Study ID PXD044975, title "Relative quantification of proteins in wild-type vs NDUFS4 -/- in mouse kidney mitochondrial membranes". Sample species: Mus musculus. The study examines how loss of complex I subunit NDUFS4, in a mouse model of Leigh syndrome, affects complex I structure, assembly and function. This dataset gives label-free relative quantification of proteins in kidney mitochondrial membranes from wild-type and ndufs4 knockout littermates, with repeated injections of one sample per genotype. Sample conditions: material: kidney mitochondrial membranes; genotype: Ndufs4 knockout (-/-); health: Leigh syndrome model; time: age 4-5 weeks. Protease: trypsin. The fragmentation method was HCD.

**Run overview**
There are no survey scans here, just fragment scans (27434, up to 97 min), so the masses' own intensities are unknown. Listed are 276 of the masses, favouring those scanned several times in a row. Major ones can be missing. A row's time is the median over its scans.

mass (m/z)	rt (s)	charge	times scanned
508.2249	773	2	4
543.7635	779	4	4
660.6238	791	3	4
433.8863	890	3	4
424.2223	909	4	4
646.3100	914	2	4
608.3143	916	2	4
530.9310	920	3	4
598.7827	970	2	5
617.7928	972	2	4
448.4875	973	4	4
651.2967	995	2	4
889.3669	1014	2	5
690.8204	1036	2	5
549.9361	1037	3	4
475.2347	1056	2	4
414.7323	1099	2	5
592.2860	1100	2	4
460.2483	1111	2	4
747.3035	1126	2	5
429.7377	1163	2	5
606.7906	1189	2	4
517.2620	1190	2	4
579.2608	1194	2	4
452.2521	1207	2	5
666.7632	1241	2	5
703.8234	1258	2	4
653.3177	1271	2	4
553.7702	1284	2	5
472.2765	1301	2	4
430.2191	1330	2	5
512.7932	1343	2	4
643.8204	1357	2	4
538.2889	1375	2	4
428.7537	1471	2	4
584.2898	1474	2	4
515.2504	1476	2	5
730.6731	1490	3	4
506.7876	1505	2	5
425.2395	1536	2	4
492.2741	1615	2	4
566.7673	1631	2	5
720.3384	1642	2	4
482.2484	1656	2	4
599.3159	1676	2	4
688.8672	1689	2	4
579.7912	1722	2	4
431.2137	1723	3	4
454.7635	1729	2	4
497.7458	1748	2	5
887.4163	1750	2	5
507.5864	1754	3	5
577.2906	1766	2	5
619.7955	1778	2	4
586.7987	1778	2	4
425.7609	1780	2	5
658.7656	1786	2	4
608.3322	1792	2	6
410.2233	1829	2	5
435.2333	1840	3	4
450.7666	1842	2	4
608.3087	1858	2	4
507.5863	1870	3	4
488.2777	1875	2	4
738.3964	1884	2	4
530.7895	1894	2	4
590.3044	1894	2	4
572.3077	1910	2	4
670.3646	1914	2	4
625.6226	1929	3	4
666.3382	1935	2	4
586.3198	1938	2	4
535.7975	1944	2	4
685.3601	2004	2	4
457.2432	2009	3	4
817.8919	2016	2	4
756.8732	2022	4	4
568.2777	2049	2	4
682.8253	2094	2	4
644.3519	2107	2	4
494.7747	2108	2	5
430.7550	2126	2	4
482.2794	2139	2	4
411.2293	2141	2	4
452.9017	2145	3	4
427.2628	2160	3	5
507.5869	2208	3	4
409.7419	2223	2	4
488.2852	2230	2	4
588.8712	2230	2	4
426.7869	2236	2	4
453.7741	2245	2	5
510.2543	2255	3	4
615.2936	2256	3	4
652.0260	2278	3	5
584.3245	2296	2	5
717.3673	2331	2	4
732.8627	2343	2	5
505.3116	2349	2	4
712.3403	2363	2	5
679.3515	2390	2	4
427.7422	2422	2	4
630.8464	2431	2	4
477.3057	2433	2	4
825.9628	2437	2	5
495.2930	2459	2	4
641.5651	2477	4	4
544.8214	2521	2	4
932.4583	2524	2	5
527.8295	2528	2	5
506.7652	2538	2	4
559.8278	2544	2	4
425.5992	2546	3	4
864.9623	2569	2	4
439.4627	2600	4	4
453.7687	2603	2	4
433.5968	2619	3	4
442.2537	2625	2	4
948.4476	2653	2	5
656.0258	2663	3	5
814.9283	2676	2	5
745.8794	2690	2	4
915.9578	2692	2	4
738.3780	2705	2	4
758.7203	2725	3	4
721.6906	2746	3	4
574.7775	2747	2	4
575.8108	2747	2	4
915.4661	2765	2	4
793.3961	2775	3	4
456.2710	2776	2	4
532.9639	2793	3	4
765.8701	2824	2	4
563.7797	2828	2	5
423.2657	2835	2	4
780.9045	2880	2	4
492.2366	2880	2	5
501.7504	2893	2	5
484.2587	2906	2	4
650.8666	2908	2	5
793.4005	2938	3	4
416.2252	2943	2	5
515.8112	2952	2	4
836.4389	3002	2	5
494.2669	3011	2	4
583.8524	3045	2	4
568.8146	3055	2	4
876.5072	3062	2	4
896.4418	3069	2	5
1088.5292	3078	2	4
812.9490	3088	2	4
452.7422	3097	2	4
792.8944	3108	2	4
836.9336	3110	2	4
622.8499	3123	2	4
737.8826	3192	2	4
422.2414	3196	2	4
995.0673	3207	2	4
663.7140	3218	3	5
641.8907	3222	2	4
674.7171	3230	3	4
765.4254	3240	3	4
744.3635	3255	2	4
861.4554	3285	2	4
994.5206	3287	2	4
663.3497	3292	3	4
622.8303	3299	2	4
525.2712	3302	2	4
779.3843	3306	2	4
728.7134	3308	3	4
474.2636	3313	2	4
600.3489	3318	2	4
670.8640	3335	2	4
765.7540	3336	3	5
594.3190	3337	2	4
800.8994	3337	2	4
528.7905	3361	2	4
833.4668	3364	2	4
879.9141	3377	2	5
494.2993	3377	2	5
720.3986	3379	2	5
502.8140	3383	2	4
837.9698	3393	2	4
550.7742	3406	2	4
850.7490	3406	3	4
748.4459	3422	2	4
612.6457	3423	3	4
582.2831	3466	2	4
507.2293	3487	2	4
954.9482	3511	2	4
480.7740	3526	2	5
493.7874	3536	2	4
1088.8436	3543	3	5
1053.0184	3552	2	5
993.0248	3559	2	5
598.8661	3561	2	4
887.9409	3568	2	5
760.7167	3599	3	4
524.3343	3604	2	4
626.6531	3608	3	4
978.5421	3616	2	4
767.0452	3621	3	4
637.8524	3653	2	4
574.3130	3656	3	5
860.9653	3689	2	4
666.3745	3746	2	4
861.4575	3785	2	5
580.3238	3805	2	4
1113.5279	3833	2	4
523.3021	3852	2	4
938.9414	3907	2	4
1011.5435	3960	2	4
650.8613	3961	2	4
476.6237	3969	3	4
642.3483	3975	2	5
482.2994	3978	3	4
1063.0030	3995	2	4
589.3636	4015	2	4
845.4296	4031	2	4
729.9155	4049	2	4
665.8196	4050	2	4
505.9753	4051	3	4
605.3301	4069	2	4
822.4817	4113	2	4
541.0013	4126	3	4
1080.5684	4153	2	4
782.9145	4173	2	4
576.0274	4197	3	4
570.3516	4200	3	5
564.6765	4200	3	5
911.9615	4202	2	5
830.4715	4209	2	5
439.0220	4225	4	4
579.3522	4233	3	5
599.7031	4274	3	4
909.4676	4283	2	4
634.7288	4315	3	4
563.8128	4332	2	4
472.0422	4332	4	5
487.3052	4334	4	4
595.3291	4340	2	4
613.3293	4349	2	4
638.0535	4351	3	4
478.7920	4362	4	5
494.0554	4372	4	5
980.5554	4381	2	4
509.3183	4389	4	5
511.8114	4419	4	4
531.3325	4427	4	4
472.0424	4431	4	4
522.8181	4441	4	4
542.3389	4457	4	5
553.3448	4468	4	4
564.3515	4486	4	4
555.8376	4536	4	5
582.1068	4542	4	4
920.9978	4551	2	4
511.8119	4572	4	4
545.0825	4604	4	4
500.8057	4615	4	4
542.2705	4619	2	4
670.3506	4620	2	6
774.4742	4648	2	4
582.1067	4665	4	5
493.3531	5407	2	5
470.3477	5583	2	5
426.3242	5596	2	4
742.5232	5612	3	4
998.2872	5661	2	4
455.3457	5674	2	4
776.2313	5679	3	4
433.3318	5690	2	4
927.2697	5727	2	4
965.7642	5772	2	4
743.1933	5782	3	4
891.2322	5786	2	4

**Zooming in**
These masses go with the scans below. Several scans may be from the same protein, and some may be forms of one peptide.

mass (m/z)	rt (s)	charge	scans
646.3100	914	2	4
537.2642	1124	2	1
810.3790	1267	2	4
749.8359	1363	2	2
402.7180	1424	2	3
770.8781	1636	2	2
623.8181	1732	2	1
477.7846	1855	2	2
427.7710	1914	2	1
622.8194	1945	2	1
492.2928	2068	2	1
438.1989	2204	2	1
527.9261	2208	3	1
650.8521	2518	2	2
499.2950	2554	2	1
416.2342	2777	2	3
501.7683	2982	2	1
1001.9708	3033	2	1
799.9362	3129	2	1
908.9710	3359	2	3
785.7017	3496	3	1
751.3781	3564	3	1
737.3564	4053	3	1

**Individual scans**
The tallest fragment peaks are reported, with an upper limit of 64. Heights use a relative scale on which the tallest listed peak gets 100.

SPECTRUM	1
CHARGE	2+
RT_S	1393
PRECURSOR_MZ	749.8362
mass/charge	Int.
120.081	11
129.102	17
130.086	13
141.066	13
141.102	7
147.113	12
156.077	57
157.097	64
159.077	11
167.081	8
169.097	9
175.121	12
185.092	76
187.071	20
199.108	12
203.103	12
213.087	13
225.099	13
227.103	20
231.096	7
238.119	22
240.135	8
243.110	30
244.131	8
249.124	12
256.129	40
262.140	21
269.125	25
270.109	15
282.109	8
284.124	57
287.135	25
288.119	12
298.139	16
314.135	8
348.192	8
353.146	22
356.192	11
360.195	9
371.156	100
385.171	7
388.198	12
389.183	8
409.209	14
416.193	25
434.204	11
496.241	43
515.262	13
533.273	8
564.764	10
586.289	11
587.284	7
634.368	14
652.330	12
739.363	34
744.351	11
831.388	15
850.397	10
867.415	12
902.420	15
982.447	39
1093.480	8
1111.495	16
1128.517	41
Identified fragments: Imm-F = 120.081; y1-18 = 129.102; y1-17 = 130.086; y1 = 147.113; a2 = 159.077; b2 = 187.071; y2-18 = 244.131; y2 = 262.140; b3-18 = 270.109; b3 = 288.119; b4-18 = 371.156; y3 = 409.209; y4 = 496.241; y6 = 652.330; y7 = 739.363; y8-17 = 850.397; y8 = 867.415; y10-17 = 1093.480
ID: ADTTENQSGVSFDK (prob. 99%)
From: Sodium/potassium-transporting ATPase subunit alpha-1 (Atp1a1, Q8VDN2)

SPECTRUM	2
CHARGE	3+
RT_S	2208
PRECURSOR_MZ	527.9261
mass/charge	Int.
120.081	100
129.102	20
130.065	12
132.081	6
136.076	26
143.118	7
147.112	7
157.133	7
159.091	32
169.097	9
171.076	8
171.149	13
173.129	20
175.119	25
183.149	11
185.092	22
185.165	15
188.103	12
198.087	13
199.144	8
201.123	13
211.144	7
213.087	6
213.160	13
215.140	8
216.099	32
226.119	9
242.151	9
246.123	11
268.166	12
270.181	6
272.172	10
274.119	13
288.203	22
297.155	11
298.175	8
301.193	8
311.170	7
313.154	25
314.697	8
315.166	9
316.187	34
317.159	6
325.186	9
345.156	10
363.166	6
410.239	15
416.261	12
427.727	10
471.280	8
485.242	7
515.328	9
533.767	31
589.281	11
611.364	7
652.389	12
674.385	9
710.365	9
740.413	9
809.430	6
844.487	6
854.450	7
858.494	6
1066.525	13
Identified fragments: Imm-W = 159.091; a2 = 173.129; y1 = 175.119; b2 = 201.123; y2 = 288.203; y3 = 416.261; y7^2 = 427.727; y8^2 = 485.242; y4 = 515.328; y9^2 = 533.767; y10-18^2 = 589.281; y5 = 652.389; y7 = 854.450; y9 = 1066.525
ID: LSWEPDSDHVQLR (prob. 99%)
From: Cadherin-16 (Cdh16, O88338)

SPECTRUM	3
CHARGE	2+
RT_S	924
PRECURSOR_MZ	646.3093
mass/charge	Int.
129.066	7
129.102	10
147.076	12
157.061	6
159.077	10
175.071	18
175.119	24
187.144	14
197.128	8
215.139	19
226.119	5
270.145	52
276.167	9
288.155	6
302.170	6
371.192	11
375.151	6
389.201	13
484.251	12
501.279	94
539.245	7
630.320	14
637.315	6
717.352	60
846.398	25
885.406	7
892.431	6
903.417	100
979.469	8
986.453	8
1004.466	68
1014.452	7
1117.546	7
Identified fragments: a2 = 147.076; b2-18 = 157.061; internal TG = 159.077; b2 = 175.071; y1 = 175.119; internal LT-28 = 187.144; internal LT-18 = 197.128; internal LT = 215.139; internal PQ = 226.119; b3-18 = 270.145; y2 = 276.167; b3 = 288.155; internal SLT = 302.170; b4-18 = 371.192; internal TGES = 375.151; b4 = 389.201; y4-17 = 484.251; y4 = 501.279; y5 = 630.320; y6 = 717.352; y7 = 846.398; y8-18 = 885.406; y8 = 903.417; y9-18 = 986.453; y9 = 1004.466; y10 = 1117.546
ID: SSLTGESEPQTR (prob. 99%)
From: Sodium/potassium-transporting ATPase subunit alpha-1 (Atp1a1, Q8VDN2) (or a close relative)

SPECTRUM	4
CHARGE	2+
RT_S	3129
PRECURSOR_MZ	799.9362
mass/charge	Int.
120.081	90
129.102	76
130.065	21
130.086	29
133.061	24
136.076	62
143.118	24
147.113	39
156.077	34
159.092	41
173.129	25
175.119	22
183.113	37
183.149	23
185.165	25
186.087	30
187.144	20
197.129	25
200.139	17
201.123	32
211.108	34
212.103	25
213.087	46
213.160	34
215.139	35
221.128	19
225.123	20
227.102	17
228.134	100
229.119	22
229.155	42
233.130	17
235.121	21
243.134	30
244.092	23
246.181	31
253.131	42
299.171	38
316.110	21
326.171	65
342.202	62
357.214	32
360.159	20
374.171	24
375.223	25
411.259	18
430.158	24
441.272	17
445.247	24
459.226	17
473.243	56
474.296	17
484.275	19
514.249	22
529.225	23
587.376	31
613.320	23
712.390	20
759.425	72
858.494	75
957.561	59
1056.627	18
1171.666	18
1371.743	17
Identified fragments: y1-18 = 129.102; y1-17 = 130.086; y1 = 147.113; a2 = 200.139; b2-17 = 211.108; b2 = 228.134; y2-17 = 229.155; y2 = 246.181; b3 = 299.171; internal LVE = 342.202; y3-18 = 357.214; y3 = 375.223; internal NAED = 430.158; internal LVEV = 441.272; y4 = 474.296; y5 = 587.376; y7 = 759.425; y8 = 858.494; y9 = 957.561; y10 = 1056.627; y11 = 1171.666; y13 = 1371.743
ID: INAEDVVVGDLVEVK (prob. 99%)
From: Sodium/potassium-transporting ATPase subunit alpha-1 (Atp1a1, Q8VDN2)

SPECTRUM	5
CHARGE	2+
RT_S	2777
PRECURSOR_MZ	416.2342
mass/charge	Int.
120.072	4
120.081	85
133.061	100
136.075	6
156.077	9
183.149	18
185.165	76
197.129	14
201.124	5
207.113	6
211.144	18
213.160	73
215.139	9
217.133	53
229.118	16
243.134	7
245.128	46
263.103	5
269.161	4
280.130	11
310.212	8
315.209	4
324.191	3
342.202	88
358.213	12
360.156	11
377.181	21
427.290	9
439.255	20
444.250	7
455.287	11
Identified fragments: Imm-F = 120.081; y1 = 133.061; internal IP-28 = 183.149; a2 = 185.165; internal VE-28 = 201.124; internal IP = 211.144; b2 = 213.160; internal EI-28 = 215.139; internal PF-28 = 217.133; internal VE = 229.118; internal EI = 243.134; internal PF = 245.128; y2-17 = 263.103; y2 = 280.130; b3-18 = 324.191; b3 = 342.202; internal IPF = 358.213; y3-17 = 360.156; y3 = 377.181; a4 = 427.290; internal VEIP = 439.255; b4 = 455.287
ID: IVEIPFN (prob. 95%)
From: Sodium/potassium-transporting ATPase subunit alpha-1 (Atp1a1, Q8VDN2)

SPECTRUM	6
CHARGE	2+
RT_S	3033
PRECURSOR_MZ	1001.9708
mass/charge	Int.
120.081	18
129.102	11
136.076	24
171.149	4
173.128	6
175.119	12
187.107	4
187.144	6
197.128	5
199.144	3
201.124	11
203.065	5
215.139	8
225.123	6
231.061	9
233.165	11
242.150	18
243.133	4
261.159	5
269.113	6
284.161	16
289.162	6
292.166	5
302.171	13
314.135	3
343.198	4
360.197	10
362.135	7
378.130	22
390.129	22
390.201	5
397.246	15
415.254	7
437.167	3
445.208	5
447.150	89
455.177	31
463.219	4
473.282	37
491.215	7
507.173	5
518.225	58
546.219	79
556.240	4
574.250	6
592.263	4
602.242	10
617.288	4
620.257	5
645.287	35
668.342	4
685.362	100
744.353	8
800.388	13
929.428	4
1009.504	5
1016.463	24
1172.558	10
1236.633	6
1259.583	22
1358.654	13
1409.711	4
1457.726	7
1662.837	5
Identified fragments: Imm-Y = 136.076; internal VV-28 = 171.149; y1 = 175.119; internal VS = 187.107; internal VV = 199.144; y2 = 289.162; internal VVSG = 343.198; y3 = 360.197; a3 = 362.135; b3 = 390.129; b4 = 447.150; y4 = 473.282; a5 = 518.225; b5 = 546.219; a6 = 617.288; b6 = 645.287; y6-17 = 668.342; y6 = 685.362; b7 = 744.353; y7 = 800.388; y8 = 929.428; y9 = 1016.463; y11 = 1172.558; y12 = 1259.583; y13 = 1358.654; y14 = 1457.726
ID: (pyro)-QDYGVVVSGVSEDPDLANR (prob. 99%)
From: Cadherin-16 (Cdh16, O88338)

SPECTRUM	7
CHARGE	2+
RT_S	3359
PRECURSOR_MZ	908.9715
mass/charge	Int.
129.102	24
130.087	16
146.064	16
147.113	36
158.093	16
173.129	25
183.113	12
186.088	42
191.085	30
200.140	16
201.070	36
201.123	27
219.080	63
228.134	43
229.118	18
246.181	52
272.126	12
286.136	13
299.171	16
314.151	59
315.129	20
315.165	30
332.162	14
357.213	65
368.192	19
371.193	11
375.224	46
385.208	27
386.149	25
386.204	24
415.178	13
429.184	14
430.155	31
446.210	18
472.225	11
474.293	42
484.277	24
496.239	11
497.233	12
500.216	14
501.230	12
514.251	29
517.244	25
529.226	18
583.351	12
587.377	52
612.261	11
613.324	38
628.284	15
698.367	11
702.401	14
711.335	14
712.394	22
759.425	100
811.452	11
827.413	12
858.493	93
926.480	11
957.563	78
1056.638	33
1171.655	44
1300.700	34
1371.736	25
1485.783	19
Against scan 4, this peptide measures about 218.07 Da heavier. The peaks in common include that scan's y4, y5, y7, y8, y9, y10, y11 and y13. Shifted by that mass: scan 4's b2 to 446.210 (b4 here), b3 to 517.244 (b5 here).
Identified fragments: y1-18 = 129.102; y1-17 = 130.087; y1 = 147.113; internal NA-28 = 158.093; internal SI-28 = 173.129; internal SI-18 = 183.113; internal NA = 186.088; a2 = 191.085; internal IN-28 = 200.140; b2-18 = 201.070; internal SI = 201.123; b2 = 219.080; internal IN = 228.134; internal DL = 229.118; y2 = 246.181; internal VGD = 272.126; internal INA = 299.171; b3-18 = 314.151; internal NAE = 315.129; internal SIN = 315.165; b3 = 332.162; y3-18 = 357.213; internal VVGD = 371.193; y3 = 375.224; internal VGDL = 385.208; internal SINA = 386.204; b4-17 = 429.184; internal NAED = 430.155; b4 = 446.210; y4 = 474.293; b5-17 = 500.216; b5 = 517.244; y5 = 587.377; y6 = 702.401; y7 = 759.425; y8 = 858.493; y9 = 957.563; y10 = 1056.638; y11 = 1171.655; y12 = 1300.700; y13 = 1371.736; y14 = 1485.783
ID: MSINAEDVVVGDLVEVK (prob. 99%)
From: Sodium/potassium-transporting ATPase subunit alpha-1 (Atp1a1, Q8VDN2)

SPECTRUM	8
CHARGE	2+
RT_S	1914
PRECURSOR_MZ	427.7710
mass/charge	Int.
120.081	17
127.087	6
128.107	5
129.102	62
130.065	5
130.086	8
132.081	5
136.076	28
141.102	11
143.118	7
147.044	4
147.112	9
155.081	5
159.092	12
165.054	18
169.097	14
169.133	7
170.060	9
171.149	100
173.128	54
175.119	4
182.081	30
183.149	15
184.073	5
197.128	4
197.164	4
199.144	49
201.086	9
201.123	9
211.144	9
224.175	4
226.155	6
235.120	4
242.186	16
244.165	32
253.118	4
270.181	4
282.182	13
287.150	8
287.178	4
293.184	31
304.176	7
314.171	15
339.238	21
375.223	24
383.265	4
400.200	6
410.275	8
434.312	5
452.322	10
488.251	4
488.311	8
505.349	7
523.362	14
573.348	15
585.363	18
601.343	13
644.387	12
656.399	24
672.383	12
Identified fragments: a2 = 171.149; b2 = 199.144; a3 = 242.186; b3 = 270.181; internal APL = 282.182; y5^2 = 293.184; internal PLK = 339.238; y3 = 375.223; internal APLK = 410.275; internal PLKL = 452.322; y4 = 488.311; y5 = 585.363; y6 = 656.399
ID: VVAPLKLD (prob. 90%)
From: Cadherin-16 (Cdh16, O88338)

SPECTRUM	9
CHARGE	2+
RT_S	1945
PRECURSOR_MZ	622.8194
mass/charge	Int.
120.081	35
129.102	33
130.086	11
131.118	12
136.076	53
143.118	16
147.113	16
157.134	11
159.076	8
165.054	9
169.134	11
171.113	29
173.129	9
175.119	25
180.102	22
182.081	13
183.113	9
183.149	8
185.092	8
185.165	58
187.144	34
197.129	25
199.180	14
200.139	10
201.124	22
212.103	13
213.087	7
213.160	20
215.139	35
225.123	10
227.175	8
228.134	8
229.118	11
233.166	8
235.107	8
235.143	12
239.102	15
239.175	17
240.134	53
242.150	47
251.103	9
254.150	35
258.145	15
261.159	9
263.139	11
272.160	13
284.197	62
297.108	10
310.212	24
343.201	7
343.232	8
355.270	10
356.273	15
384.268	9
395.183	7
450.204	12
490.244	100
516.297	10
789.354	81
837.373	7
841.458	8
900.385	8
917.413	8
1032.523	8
Identified fragments: y1 = 175.119; a2 = 187.144; b2-18 = 197.129; b2 = 215.139; b3-18 = 310.212; internal TIQ = 343.201; y7^2 = 395.183; y8-18^2 = 450.204; y4 = 490.244; y7 = 789.354; y8-17 = 900.385; y8 = 917.413
ID: LTIQPSDPMSR (prob. 99%)
From: Cadherin-16 (Cdh16, O88338)

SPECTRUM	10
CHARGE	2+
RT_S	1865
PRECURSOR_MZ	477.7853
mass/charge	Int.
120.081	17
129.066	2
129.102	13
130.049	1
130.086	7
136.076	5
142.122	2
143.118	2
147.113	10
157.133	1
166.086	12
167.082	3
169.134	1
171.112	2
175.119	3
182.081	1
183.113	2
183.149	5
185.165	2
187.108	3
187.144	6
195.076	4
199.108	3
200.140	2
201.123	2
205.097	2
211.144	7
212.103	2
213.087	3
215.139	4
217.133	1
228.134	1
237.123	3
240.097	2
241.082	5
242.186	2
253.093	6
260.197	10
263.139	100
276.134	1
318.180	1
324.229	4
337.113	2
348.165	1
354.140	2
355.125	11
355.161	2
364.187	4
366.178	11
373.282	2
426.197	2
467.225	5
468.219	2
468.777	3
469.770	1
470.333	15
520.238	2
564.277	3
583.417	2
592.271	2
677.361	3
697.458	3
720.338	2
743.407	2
Identified fragments: y1-18 = 129.102; y1-17 = 130.086; y1 = 147.113; b2-18 = 240.097; b2-17 = 241.082; y2-18 = 242.186; y2 = 260.197; internal LPI = 324.229; b3-18 = 354.140; b3-17 = 355.125; y3 = 373.282; b4-18 = 467.225; prec-18^2 = 468.777; y4 = 470.333; b5-18 = 564.277; y5 = 583.417; b6-18 = 677.361; y6 = 697.458
ID: QENLPILK (prob. 99%)
From: Sodium/potassium-transporting ATPase subunit alpha-1 (Atp1a1, Q8VDN2)

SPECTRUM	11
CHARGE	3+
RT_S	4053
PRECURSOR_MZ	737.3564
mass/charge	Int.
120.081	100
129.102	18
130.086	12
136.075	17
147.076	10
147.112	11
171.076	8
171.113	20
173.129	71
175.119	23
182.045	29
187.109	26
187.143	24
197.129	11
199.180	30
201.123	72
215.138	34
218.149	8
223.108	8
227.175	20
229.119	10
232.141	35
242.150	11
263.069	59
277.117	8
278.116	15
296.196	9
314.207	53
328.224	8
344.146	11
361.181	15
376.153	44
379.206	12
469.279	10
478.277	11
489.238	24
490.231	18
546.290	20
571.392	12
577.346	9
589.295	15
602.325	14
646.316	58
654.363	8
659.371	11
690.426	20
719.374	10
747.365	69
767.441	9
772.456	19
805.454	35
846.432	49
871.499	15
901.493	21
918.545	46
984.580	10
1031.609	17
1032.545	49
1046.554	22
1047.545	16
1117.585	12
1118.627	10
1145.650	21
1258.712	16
Identified fragments: Imm-F = 120.081; y1 = 175.119; y2 = 232.141; b2 = 263.069; internal IVT-18 = 296.196; internal IVT = 314.207; internal LDD = 344.146; y3 = 361.181; b3 = 376.153; b4 = 489.238; y4 = 490.231; y5 = 589.295; b5 = 602.325; y6 = 646.316; y7 = 747.365; y8 = 846.432; y10 = 1046.554; y11 = 1117.585
ID: DM(ox)ILLDDNFASIVTGVEEGR (prob. 99%)
From: Sodium/potassium-transporting ATPase subunit alpha-1 (Atp1a1, Q8VDN2) (or a close relative)

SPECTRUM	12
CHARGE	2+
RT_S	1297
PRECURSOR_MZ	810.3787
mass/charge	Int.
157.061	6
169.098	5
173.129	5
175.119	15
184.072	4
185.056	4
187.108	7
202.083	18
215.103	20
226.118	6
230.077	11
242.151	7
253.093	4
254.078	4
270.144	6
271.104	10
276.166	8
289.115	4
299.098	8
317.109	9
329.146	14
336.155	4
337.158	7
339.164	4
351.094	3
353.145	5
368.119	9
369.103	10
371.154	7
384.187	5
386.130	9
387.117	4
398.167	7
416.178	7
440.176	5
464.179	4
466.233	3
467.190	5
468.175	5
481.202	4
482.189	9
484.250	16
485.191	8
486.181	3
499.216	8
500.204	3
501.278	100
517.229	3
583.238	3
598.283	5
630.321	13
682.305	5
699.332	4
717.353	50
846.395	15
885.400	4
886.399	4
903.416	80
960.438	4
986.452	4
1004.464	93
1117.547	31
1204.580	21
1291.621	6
Compared with scan 3, the neutral mass is about 328.14 Da heavier. Shared peaks include scan 3's y1, y2, y4, y5, y7, y9 and y10.
Identified fragments: y1 = 175.119; internal NS-18 = 184.072; a2 = 187.108; internal NS = 202.083; b2 = 215.103; internal PQ = 226.118; internal DN = 230.077; internal NSS-18 = 271.104; y2 = 276.166; internal NSS = 289.115; internal DNS-18 = 299.098; internal DNS = 317.109; b3 = 329.146; b4-18 = 398.167; b4 = 416.178; y4-17 = 484.250; b5-17 = 486.181; y4 = 501.278; b6-18 = 598.283; y5 = 630.321; b7-18 = 699.332; y7 = 846.395; b9-18 = 885.400; y8-17 = 886.399; y9-18 = 986.452; y9 = 1004.464; y10 = 1117.547; y11 = 1204.580; y12 = 1291.621
ID: VDNSSLTGESEPQTR (prob. 99%)
From: Sodium/potassium-transporting ATPase subunit alpha-1 (Atp1a1, Q8VDN2) (or a close relative)

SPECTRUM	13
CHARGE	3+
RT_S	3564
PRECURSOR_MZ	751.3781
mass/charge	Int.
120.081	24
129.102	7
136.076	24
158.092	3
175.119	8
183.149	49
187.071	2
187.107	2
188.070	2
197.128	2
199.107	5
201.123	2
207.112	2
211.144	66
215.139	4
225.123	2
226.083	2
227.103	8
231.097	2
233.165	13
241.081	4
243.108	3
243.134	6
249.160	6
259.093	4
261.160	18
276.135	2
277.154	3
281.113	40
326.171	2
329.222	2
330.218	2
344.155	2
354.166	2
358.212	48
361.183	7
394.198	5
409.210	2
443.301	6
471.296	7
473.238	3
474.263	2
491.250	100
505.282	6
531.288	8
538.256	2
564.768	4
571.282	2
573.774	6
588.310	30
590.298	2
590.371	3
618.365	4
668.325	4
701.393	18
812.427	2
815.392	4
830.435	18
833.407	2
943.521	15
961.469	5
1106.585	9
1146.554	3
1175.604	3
Identified fragments: Imm-F = 120.081; Imm-Y = 136.076; y1-17 = 158.092; y1 = 175.119; a2 = 231.097; b2-18 = 241.081; b2 = 259.093; y3-17 = 344.155; b3-18 = 354.166; y3 = 361.183; y4 = 474.263; y5 = 531.288; b9^2 = 538.256; b10-18^2 = 564.768; y6-17 = 571.282; b10^2 = 573.774; y6 = 588.310; b6-18 = 668.325; y7 = 701.393; y8-18 = 812.427; b7-18 = 815.392; y8 = 830.435; b7 = 833.407; y9 = 943.521; b8 = 961.469; y10 = 1106.585
ID: EELKDAFQNAYLELGGLGER (prob. 99%)
From: Sodium/potassium-transporting ATPase subunit alpha-1 (Atp1a1, Q8VDN2)

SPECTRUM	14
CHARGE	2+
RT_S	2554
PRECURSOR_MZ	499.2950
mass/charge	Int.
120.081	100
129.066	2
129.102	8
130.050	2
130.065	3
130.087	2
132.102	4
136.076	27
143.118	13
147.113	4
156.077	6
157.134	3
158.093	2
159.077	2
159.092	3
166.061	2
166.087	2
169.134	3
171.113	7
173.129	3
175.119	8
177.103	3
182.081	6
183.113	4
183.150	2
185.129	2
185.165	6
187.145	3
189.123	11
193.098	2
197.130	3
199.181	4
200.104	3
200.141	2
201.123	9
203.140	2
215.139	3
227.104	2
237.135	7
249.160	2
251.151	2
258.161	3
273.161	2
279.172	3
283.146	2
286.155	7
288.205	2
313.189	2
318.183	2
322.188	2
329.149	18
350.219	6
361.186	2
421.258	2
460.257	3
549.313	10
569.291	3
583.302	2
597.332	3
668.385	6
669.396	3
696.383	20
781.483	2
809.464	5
Identified fragments: Imm-F = 120.081; internal AG = 129.066; internal IA-28 = 157.134; y2-18 = 171.113; internal IA = 185.129; y2 = 189.123; internal AGA = 200.104; b2 = 237.135; internal HI = 251.151; internal IAGA = 313.189; internal HIA = 322.188; b3 = 350.219; b4 = 421.258; b6 = 549.313; a7 = 668.385; b7 = 696.383; b8 = 809.464
ID: VHIAGAFIVA (prob. 99%)
From: Cytochrome c oxidase subunit 6C (Cox6c, Q9CPQ1)

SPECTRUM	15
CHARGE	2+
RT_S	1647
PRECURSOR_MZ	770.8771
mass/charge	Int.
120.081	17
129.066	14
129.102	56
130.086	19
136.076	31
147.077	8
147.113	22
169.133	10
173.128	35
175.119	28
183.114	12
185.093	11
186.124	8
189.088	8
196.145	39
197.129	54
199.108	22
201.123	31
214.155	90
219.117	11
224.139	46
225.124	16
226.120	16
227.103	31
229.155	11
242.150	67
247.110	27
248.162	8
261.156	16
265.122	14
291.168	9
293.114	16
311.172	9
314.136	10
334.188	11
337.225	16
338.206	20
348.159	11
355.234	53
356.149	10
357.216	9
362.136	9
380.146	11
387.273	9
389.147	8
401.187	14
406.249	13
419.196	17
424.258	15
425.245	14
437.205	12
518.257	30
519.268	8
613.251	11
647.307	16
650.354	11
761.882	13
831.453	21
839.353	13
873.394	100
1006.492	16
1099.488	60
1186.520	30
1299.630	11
Identified fragments: internal GA = 129.066; y1-18 = 129.102; y1-17 = 130.086; y1 = 147.113; internal LS-28 = 173.128; internal LS-18 = 183.114; internal SP = 185.093; internal PE-28 = 199.108; internal LS = 201.123; a2 = 214.155; b2-18 = 224.139; b2-17 = 225.124; internal PE = 227.103; b2 = 242.150; y2 = 261.156; internal SPE = 314.136; b3-18 = 337.225; b3-17 = 338.206; b3 = 355.234; b4-18 = 424.258; b4-17 = 425.245; y8^2 = 437.205; y5 = 518.257; y6 = 647.307; b6-18 = 650.354; prec-18^2 = 761.882; y8 = 873.394; y10 = 1099.488; y11 = 1186.520
ID: QLLSPEPEEGAENK (prob. 99%)
From: Cadherin-16 (Cdh16, O88338)

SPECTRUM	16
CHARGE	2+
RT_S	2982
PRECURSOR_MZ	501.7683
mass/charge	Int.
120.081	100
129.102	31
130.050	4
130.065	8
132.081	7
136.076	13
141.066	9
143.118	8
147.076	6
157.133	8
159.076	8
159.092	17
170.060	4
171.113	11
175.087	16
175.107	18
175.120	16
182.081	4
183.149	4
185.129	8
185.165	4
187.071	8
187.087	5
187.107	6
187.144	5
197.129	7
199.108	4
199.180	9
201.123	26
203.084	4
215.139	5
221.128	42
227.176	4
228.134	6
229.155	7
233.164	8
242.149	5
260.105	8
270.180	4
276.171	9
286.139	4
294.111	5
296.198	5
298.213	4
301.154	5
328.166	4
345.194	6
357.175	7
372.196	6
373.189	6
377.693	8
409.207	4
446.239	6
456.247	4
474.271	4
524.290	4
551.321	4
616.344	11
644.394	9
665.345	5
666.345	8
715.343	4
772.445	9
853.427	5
Identified fragments: a2 = 159.076; y2 = 175.107; b2 = 187.071; y3-18 = 270.180; b4 = 357.175; b5 = 456.247; b8 = 715.343
ID: ADIGVAMGIVG (prob. 80%)
From: Sodium/potassium-transporting ATPase subunit alpha-1 (Atp1a1, Q8VDN2), if the peptide is right

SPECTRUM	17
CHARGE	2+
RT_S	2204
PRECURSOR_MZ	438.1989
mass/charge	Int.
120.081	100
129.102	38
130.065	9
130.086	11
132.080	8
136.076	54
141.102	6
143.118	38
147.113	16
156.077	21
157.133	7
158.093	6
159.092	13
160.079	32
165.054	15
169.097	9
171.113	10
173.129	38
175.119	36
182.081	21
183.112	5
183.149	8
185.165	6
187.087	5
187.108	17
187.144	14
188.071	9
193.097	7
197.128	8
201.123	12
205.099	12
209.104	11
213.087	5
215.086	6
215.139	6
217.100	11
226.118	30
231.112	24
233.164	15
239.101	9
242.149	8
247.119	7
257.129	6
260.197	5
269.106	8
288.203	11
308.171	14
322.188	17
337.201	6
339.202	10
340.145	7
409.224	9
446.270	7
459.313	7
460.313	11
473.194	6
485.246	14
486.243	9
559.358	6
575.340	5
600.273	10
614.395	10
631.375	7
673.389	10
Identified fragments: no ion series assigned
ID: no peptide assigned

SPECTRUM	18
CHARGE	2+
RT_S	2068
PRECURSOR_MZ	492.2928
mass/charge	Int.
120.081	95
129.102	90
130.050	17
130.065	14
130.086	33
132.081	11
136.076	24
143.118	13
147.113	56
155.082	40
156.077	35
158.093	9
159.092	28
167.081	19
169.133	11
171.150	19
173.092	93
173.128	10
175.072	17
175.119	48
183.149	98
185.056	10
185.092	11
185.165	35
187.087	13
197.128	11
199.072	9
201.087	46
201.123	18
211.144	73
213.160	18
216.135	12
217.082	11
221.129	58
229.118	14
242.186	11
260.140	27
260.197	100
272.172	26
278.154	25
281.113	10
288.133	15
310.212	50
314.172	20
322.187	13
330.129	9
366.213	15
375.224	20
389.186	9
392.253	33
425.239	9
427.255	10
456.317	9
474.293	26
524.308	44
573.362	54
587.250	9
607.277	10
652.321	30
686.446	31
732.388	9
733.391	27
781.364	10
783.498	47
Identified fragments: y1-18 = 129.102; y1-17 = 130.086; y1 = 147.113; a2 = 173.092; b2 = 201.087; y2-18 = 242.186; y2 = 260.197; internal PLV = 310.212; internal VVD = 314.172; y3 = 375.224; y7^2 = 392.253; internal LVVD = 427.255; y4 = 474.293; internal PLVVD = 524.308; y5 = 573.362; y6 = 686.446; y7 = 783.498
ID: AEPLVVDLK (prob. 99%)
From: Disabled homolog 2 (Dab2, P98078)

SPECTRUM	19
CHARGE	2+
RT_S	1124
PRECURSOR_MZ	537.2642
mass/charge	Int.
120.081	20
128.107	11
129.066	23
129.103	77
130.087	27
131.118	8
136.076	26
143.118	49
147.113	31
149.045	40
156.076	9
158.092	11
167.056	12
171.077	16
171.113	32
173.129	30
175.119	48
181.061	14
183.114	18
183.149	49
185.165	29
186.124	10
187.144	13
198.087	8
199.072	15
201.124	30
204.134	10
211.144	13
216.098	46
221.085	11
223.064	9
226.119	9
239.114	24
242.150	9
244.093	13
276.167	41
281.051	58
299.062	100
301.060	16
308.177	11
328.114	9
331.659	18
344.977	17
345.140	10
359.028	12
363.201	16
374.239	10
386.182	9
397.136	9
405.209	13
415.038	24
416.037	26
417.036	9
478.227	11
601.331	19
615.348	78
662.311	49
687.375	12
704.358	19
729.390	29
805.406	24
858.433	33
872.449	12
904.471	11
Identified fragments: y1-17 = 158.092; y1 = 175.119; b2-18 = 198.087; b2-17 = 199.072; b2 = 216.098; y2 = 276.167; y5^2 = 308.177; b3-17 = 328.114; b3 = 345.140; y3 = 405.209; y8-17^2 = 478.227; y5 = 615.348; y6 = 729.390; y7 = 858.433
ID: TNENPLETR (prob. 99%)
From: Sodium/potassium-transporting ATPase subunit alpha-1 (Atp1a1, Q8VDN2)

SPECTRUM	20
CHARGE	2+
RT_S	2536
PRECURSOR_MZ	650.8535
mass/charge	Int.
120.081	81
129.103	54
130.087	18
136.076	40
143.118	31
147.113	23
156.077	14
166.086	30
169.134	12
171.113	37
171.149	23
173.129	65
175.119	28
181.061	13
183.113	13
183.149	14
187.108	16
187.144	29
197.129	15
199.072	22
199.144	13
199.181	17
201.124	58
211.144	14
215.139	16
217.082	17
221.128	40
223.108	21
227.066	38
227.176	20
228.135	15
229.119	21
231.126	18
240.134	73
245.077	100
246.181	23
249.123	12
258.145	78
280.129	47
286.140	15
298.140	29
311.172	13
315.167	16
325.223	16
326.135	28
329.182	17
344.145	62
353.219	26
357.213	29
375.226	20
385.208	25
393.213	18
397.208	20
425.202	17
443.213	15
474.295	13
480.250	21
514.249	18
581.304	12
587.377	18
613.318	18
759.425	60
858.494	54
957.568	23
Compared with scan 4, this peptide measures about 298.17 Da lighter. Recurring here: that scan's y1, y2, y3, y4, y5, y7, y8 and y9.
Identified fragments: y1-18 = 129.103; y1-17 = 130.087; y1 = 147.113; a2 = 217.082; b2-18 = 227.066; b2 = 245.077; y2 = 246.181; internal GDL = 286.140; b3-18 = 326.135; b3 = 344.145; y3-18 = 357.213; y3 = 375.226; internal VGDL = 385.208; b4-18 = 425.202; b4 = 443.213; y4 = 474.295; y5 = 587.377; y7 = 759.425; y8 = 858.494; y9 = 957.568
ID: EDVVVGDLVEVK (prob. 99%)
From: Sodium/potassium-transporting ATPase subunit alpha-1 (Atp1a1, Q8VDN2)

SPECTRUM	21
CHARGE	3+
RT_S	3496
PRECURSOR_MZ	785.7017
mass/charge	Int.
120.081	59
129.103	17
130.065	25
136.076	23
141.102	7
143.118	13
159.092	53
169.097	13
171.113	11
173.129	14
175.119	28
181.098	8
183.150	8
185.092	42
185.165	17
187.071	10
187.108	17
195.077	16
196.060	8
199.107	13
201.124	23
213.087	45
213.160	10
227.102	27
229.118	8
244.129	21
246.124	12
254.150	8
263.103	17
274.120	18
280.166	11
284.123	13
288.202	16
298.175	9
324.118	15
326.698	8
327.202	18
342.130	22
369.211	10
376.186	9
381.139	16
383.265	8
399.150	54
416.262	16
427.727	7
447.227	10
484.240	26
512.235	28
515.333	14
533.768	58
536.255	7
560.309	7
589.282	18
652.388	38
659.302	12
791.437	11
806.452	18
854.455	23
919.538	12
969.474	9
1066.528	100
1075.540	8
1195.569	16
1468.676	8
Against scan 2, the neutral mass is about 773.33 Da heavier. Recurring here: that scan's y2, y3, y4, y5, y7, y7^2, y9 and y9^2.
Identified fragments: Imm-F = 120.081; internal GI-28 = 143.118; Imm-W = 159.092; internal GI = 171.113; internal LS-28 = 173.129; y1 = 175.119; a2 = 185.092; internal EG = 187.071; b2-18 = 195.077; internal PE-28 = 199.107; internal LS = 201.124; b2 = 213.087; internal PE = 227.102; internal DL = 229.118; internal SW-28 = 246.124; internal FD = 263.103; internal SW = 274.120; internal PEG = 284.123; y2 = 288.202; b3-18 = 324.118; y5^2 = 326.698; b3 = 342.130; internal IFD = 376.186; b4-18 = 381.139; b4 = 399.150; y3 = 416.262; y7^2 = 427.727; internal EGIF = 447.227; a5 = 484.240; b5 = 512.235; y4 = 515.333; y9^2 = 533.768; y10-18^2 = 589.282; y5 = 652.388; b6 = 659.302; y7 = 854.455; y8 = 969.474; y9 = 1066.528; y10 = 1195.569; y12 = 1468.676
ID: DPEGIFDLSWEPDSDHVQLR (prob. 99%)
From: Cadherin-16 (Cdh16, O88338)

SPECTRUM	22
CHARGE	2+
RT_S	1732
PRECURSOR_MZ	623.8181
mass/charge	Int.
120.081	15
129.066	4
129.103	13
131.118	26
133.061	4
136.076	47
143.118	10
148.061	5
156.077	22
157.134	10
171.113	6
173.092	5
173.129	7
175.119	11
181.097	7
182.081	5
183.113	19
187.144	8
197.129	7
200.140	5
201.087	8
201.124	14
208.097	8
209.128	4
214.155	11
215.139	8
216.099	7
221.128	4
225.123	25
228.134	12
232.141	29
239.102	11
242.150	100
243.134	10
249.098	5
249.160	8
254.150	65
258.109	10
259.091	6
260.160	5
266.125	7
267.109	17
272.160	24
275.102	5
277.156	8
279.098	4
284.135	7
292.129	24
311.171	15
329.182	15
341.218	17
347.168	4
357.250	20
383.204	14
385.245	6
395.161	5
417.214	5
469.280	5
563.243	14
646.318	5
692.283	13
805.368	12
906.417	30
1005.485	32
Identified fragments: y1 = 175.119; a2 = 214.155; b2-17 = 225.123; y2 = 232.141; b2 = 242.150; internal QVT-18 = 311.171; internal QVT = 329.182; b3 = 341.218; y3 = 347.168; y5 = 563.243; y6 = 692.283; y7 = 805.368; y8 = 906.417; y9 = 1005.485
ID: LQVTLESEDGR (prob. 99%)
From: Cadherin-16 (Cdh16, O88338)

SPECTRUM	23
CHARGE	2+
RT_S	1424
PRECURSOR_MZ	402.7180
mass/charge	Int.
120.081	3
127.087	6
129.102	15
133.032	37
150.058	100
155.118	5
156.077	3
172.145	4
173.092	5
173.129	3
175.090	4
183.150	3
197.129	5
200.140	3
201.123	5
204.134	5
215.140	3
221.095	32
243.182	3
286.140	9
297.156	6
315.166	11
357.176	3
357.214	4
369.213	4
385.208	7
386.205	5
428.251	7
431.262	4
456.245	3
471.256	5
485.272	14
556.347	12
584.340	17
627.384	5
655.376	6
Identified fragments: y1 = 150.058; a2 = 172.145; b2 = 200.140; y2 = 221.095; internal DIG = 286.140; b3-18 = 297.156; b3 = 315.166; internal ADIG = 357.176; internal DIGV = 385.208; b4 = 428.251; b5 = 485.272; a6 = 556.347; b6 = 584.340; a7 = 627.384; b7 = 655.376
ID: KADIGVAM (prob. 99%)
From: Sodium/potassium-transporting ATPase subunit alpha-1 (Atp1a1, Q8VDN2) (or a close relative)

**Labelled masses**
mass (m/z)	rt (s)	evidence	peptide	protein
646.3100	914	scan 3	SSLTGESEPQTR	Atp1a1 (or a close relative)
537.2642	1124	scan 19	TNENPLETR	Atp1a1
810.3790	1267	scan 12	VDNSSLTGESEPQTR	Atp1a1 (or a close relative)
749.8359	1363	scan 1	ADTTENQSGVSFDK	Atp1a1
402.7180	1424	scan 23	KADIGVAM	Atp1a1 (or a close relative)
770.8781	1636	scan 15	QLLSPEPEEGAENK	Cdh16
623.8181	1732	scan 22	LQVTLESEDGR	Cdh16
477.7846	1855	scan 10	QENLPILK	Atp1a1
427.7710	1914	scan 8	VVAPLKLD	Cdh16
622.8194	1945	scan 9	LTIQPSDPMSR	Cdh16
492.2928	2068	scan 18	AEPLVVDLK	Dab2
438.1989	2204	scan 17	not assigned	-
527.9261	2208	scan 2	LSWEPDSDHVQLR	Cdh16
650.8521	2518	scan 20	EDVVVGDLVEVK	Atp1a1
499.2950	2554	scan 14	VHIAGAFIVA	Cox6c
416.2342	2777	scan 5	IVEIPFN	Atp1a1
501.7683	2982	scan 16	ADIGVAMGIVG (uncertain)	Atp1a1, if the peptide is right
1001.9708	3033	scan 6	(pyro)-QDYGVVVSGVSEDPDLANR	Cdh16
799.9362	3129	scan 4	INAEDVVVGDLVEVK	Atp1a1
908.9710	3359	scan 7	MSINAEDVVVGDLVEVK	Atp1a1
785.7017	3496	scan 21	DPEGIFDLSWEPDSDHVQLR	Cdh16
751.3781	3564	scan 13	EELKDAFQNAYLELGGLGER	Atp1a1
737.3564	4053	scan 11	DM(ox)ILLDDNFASIVTGVEEGR	Atp1a1 (or a close relative)

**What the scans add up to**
- Scans 1, 3, 4, 5, 7, 10, 11, 12, 13, 19, 20 and 23: 12 peptides of Sodium/potassium-transporting ATPase subunit alpha-1 (Atp1a1, Q8VDN2). These scans cover residues 178-194, 213-227, 232-240, 400-413, 437-444, 477-483, 532-551, 727-734 and 747-766 of its 1023 residues. 4 of the peptides could also come from a close relative. Scan 16 may belong here too.
- Scans 2, 6, 8, 9, 15, 21 and 22: 7 peptides of Cadherin-16 (Cdh16, O88338). These scans cover residues 96-106, 378-391, 496-515, 560-567, 586-596 and 682-700 of its 830 residues.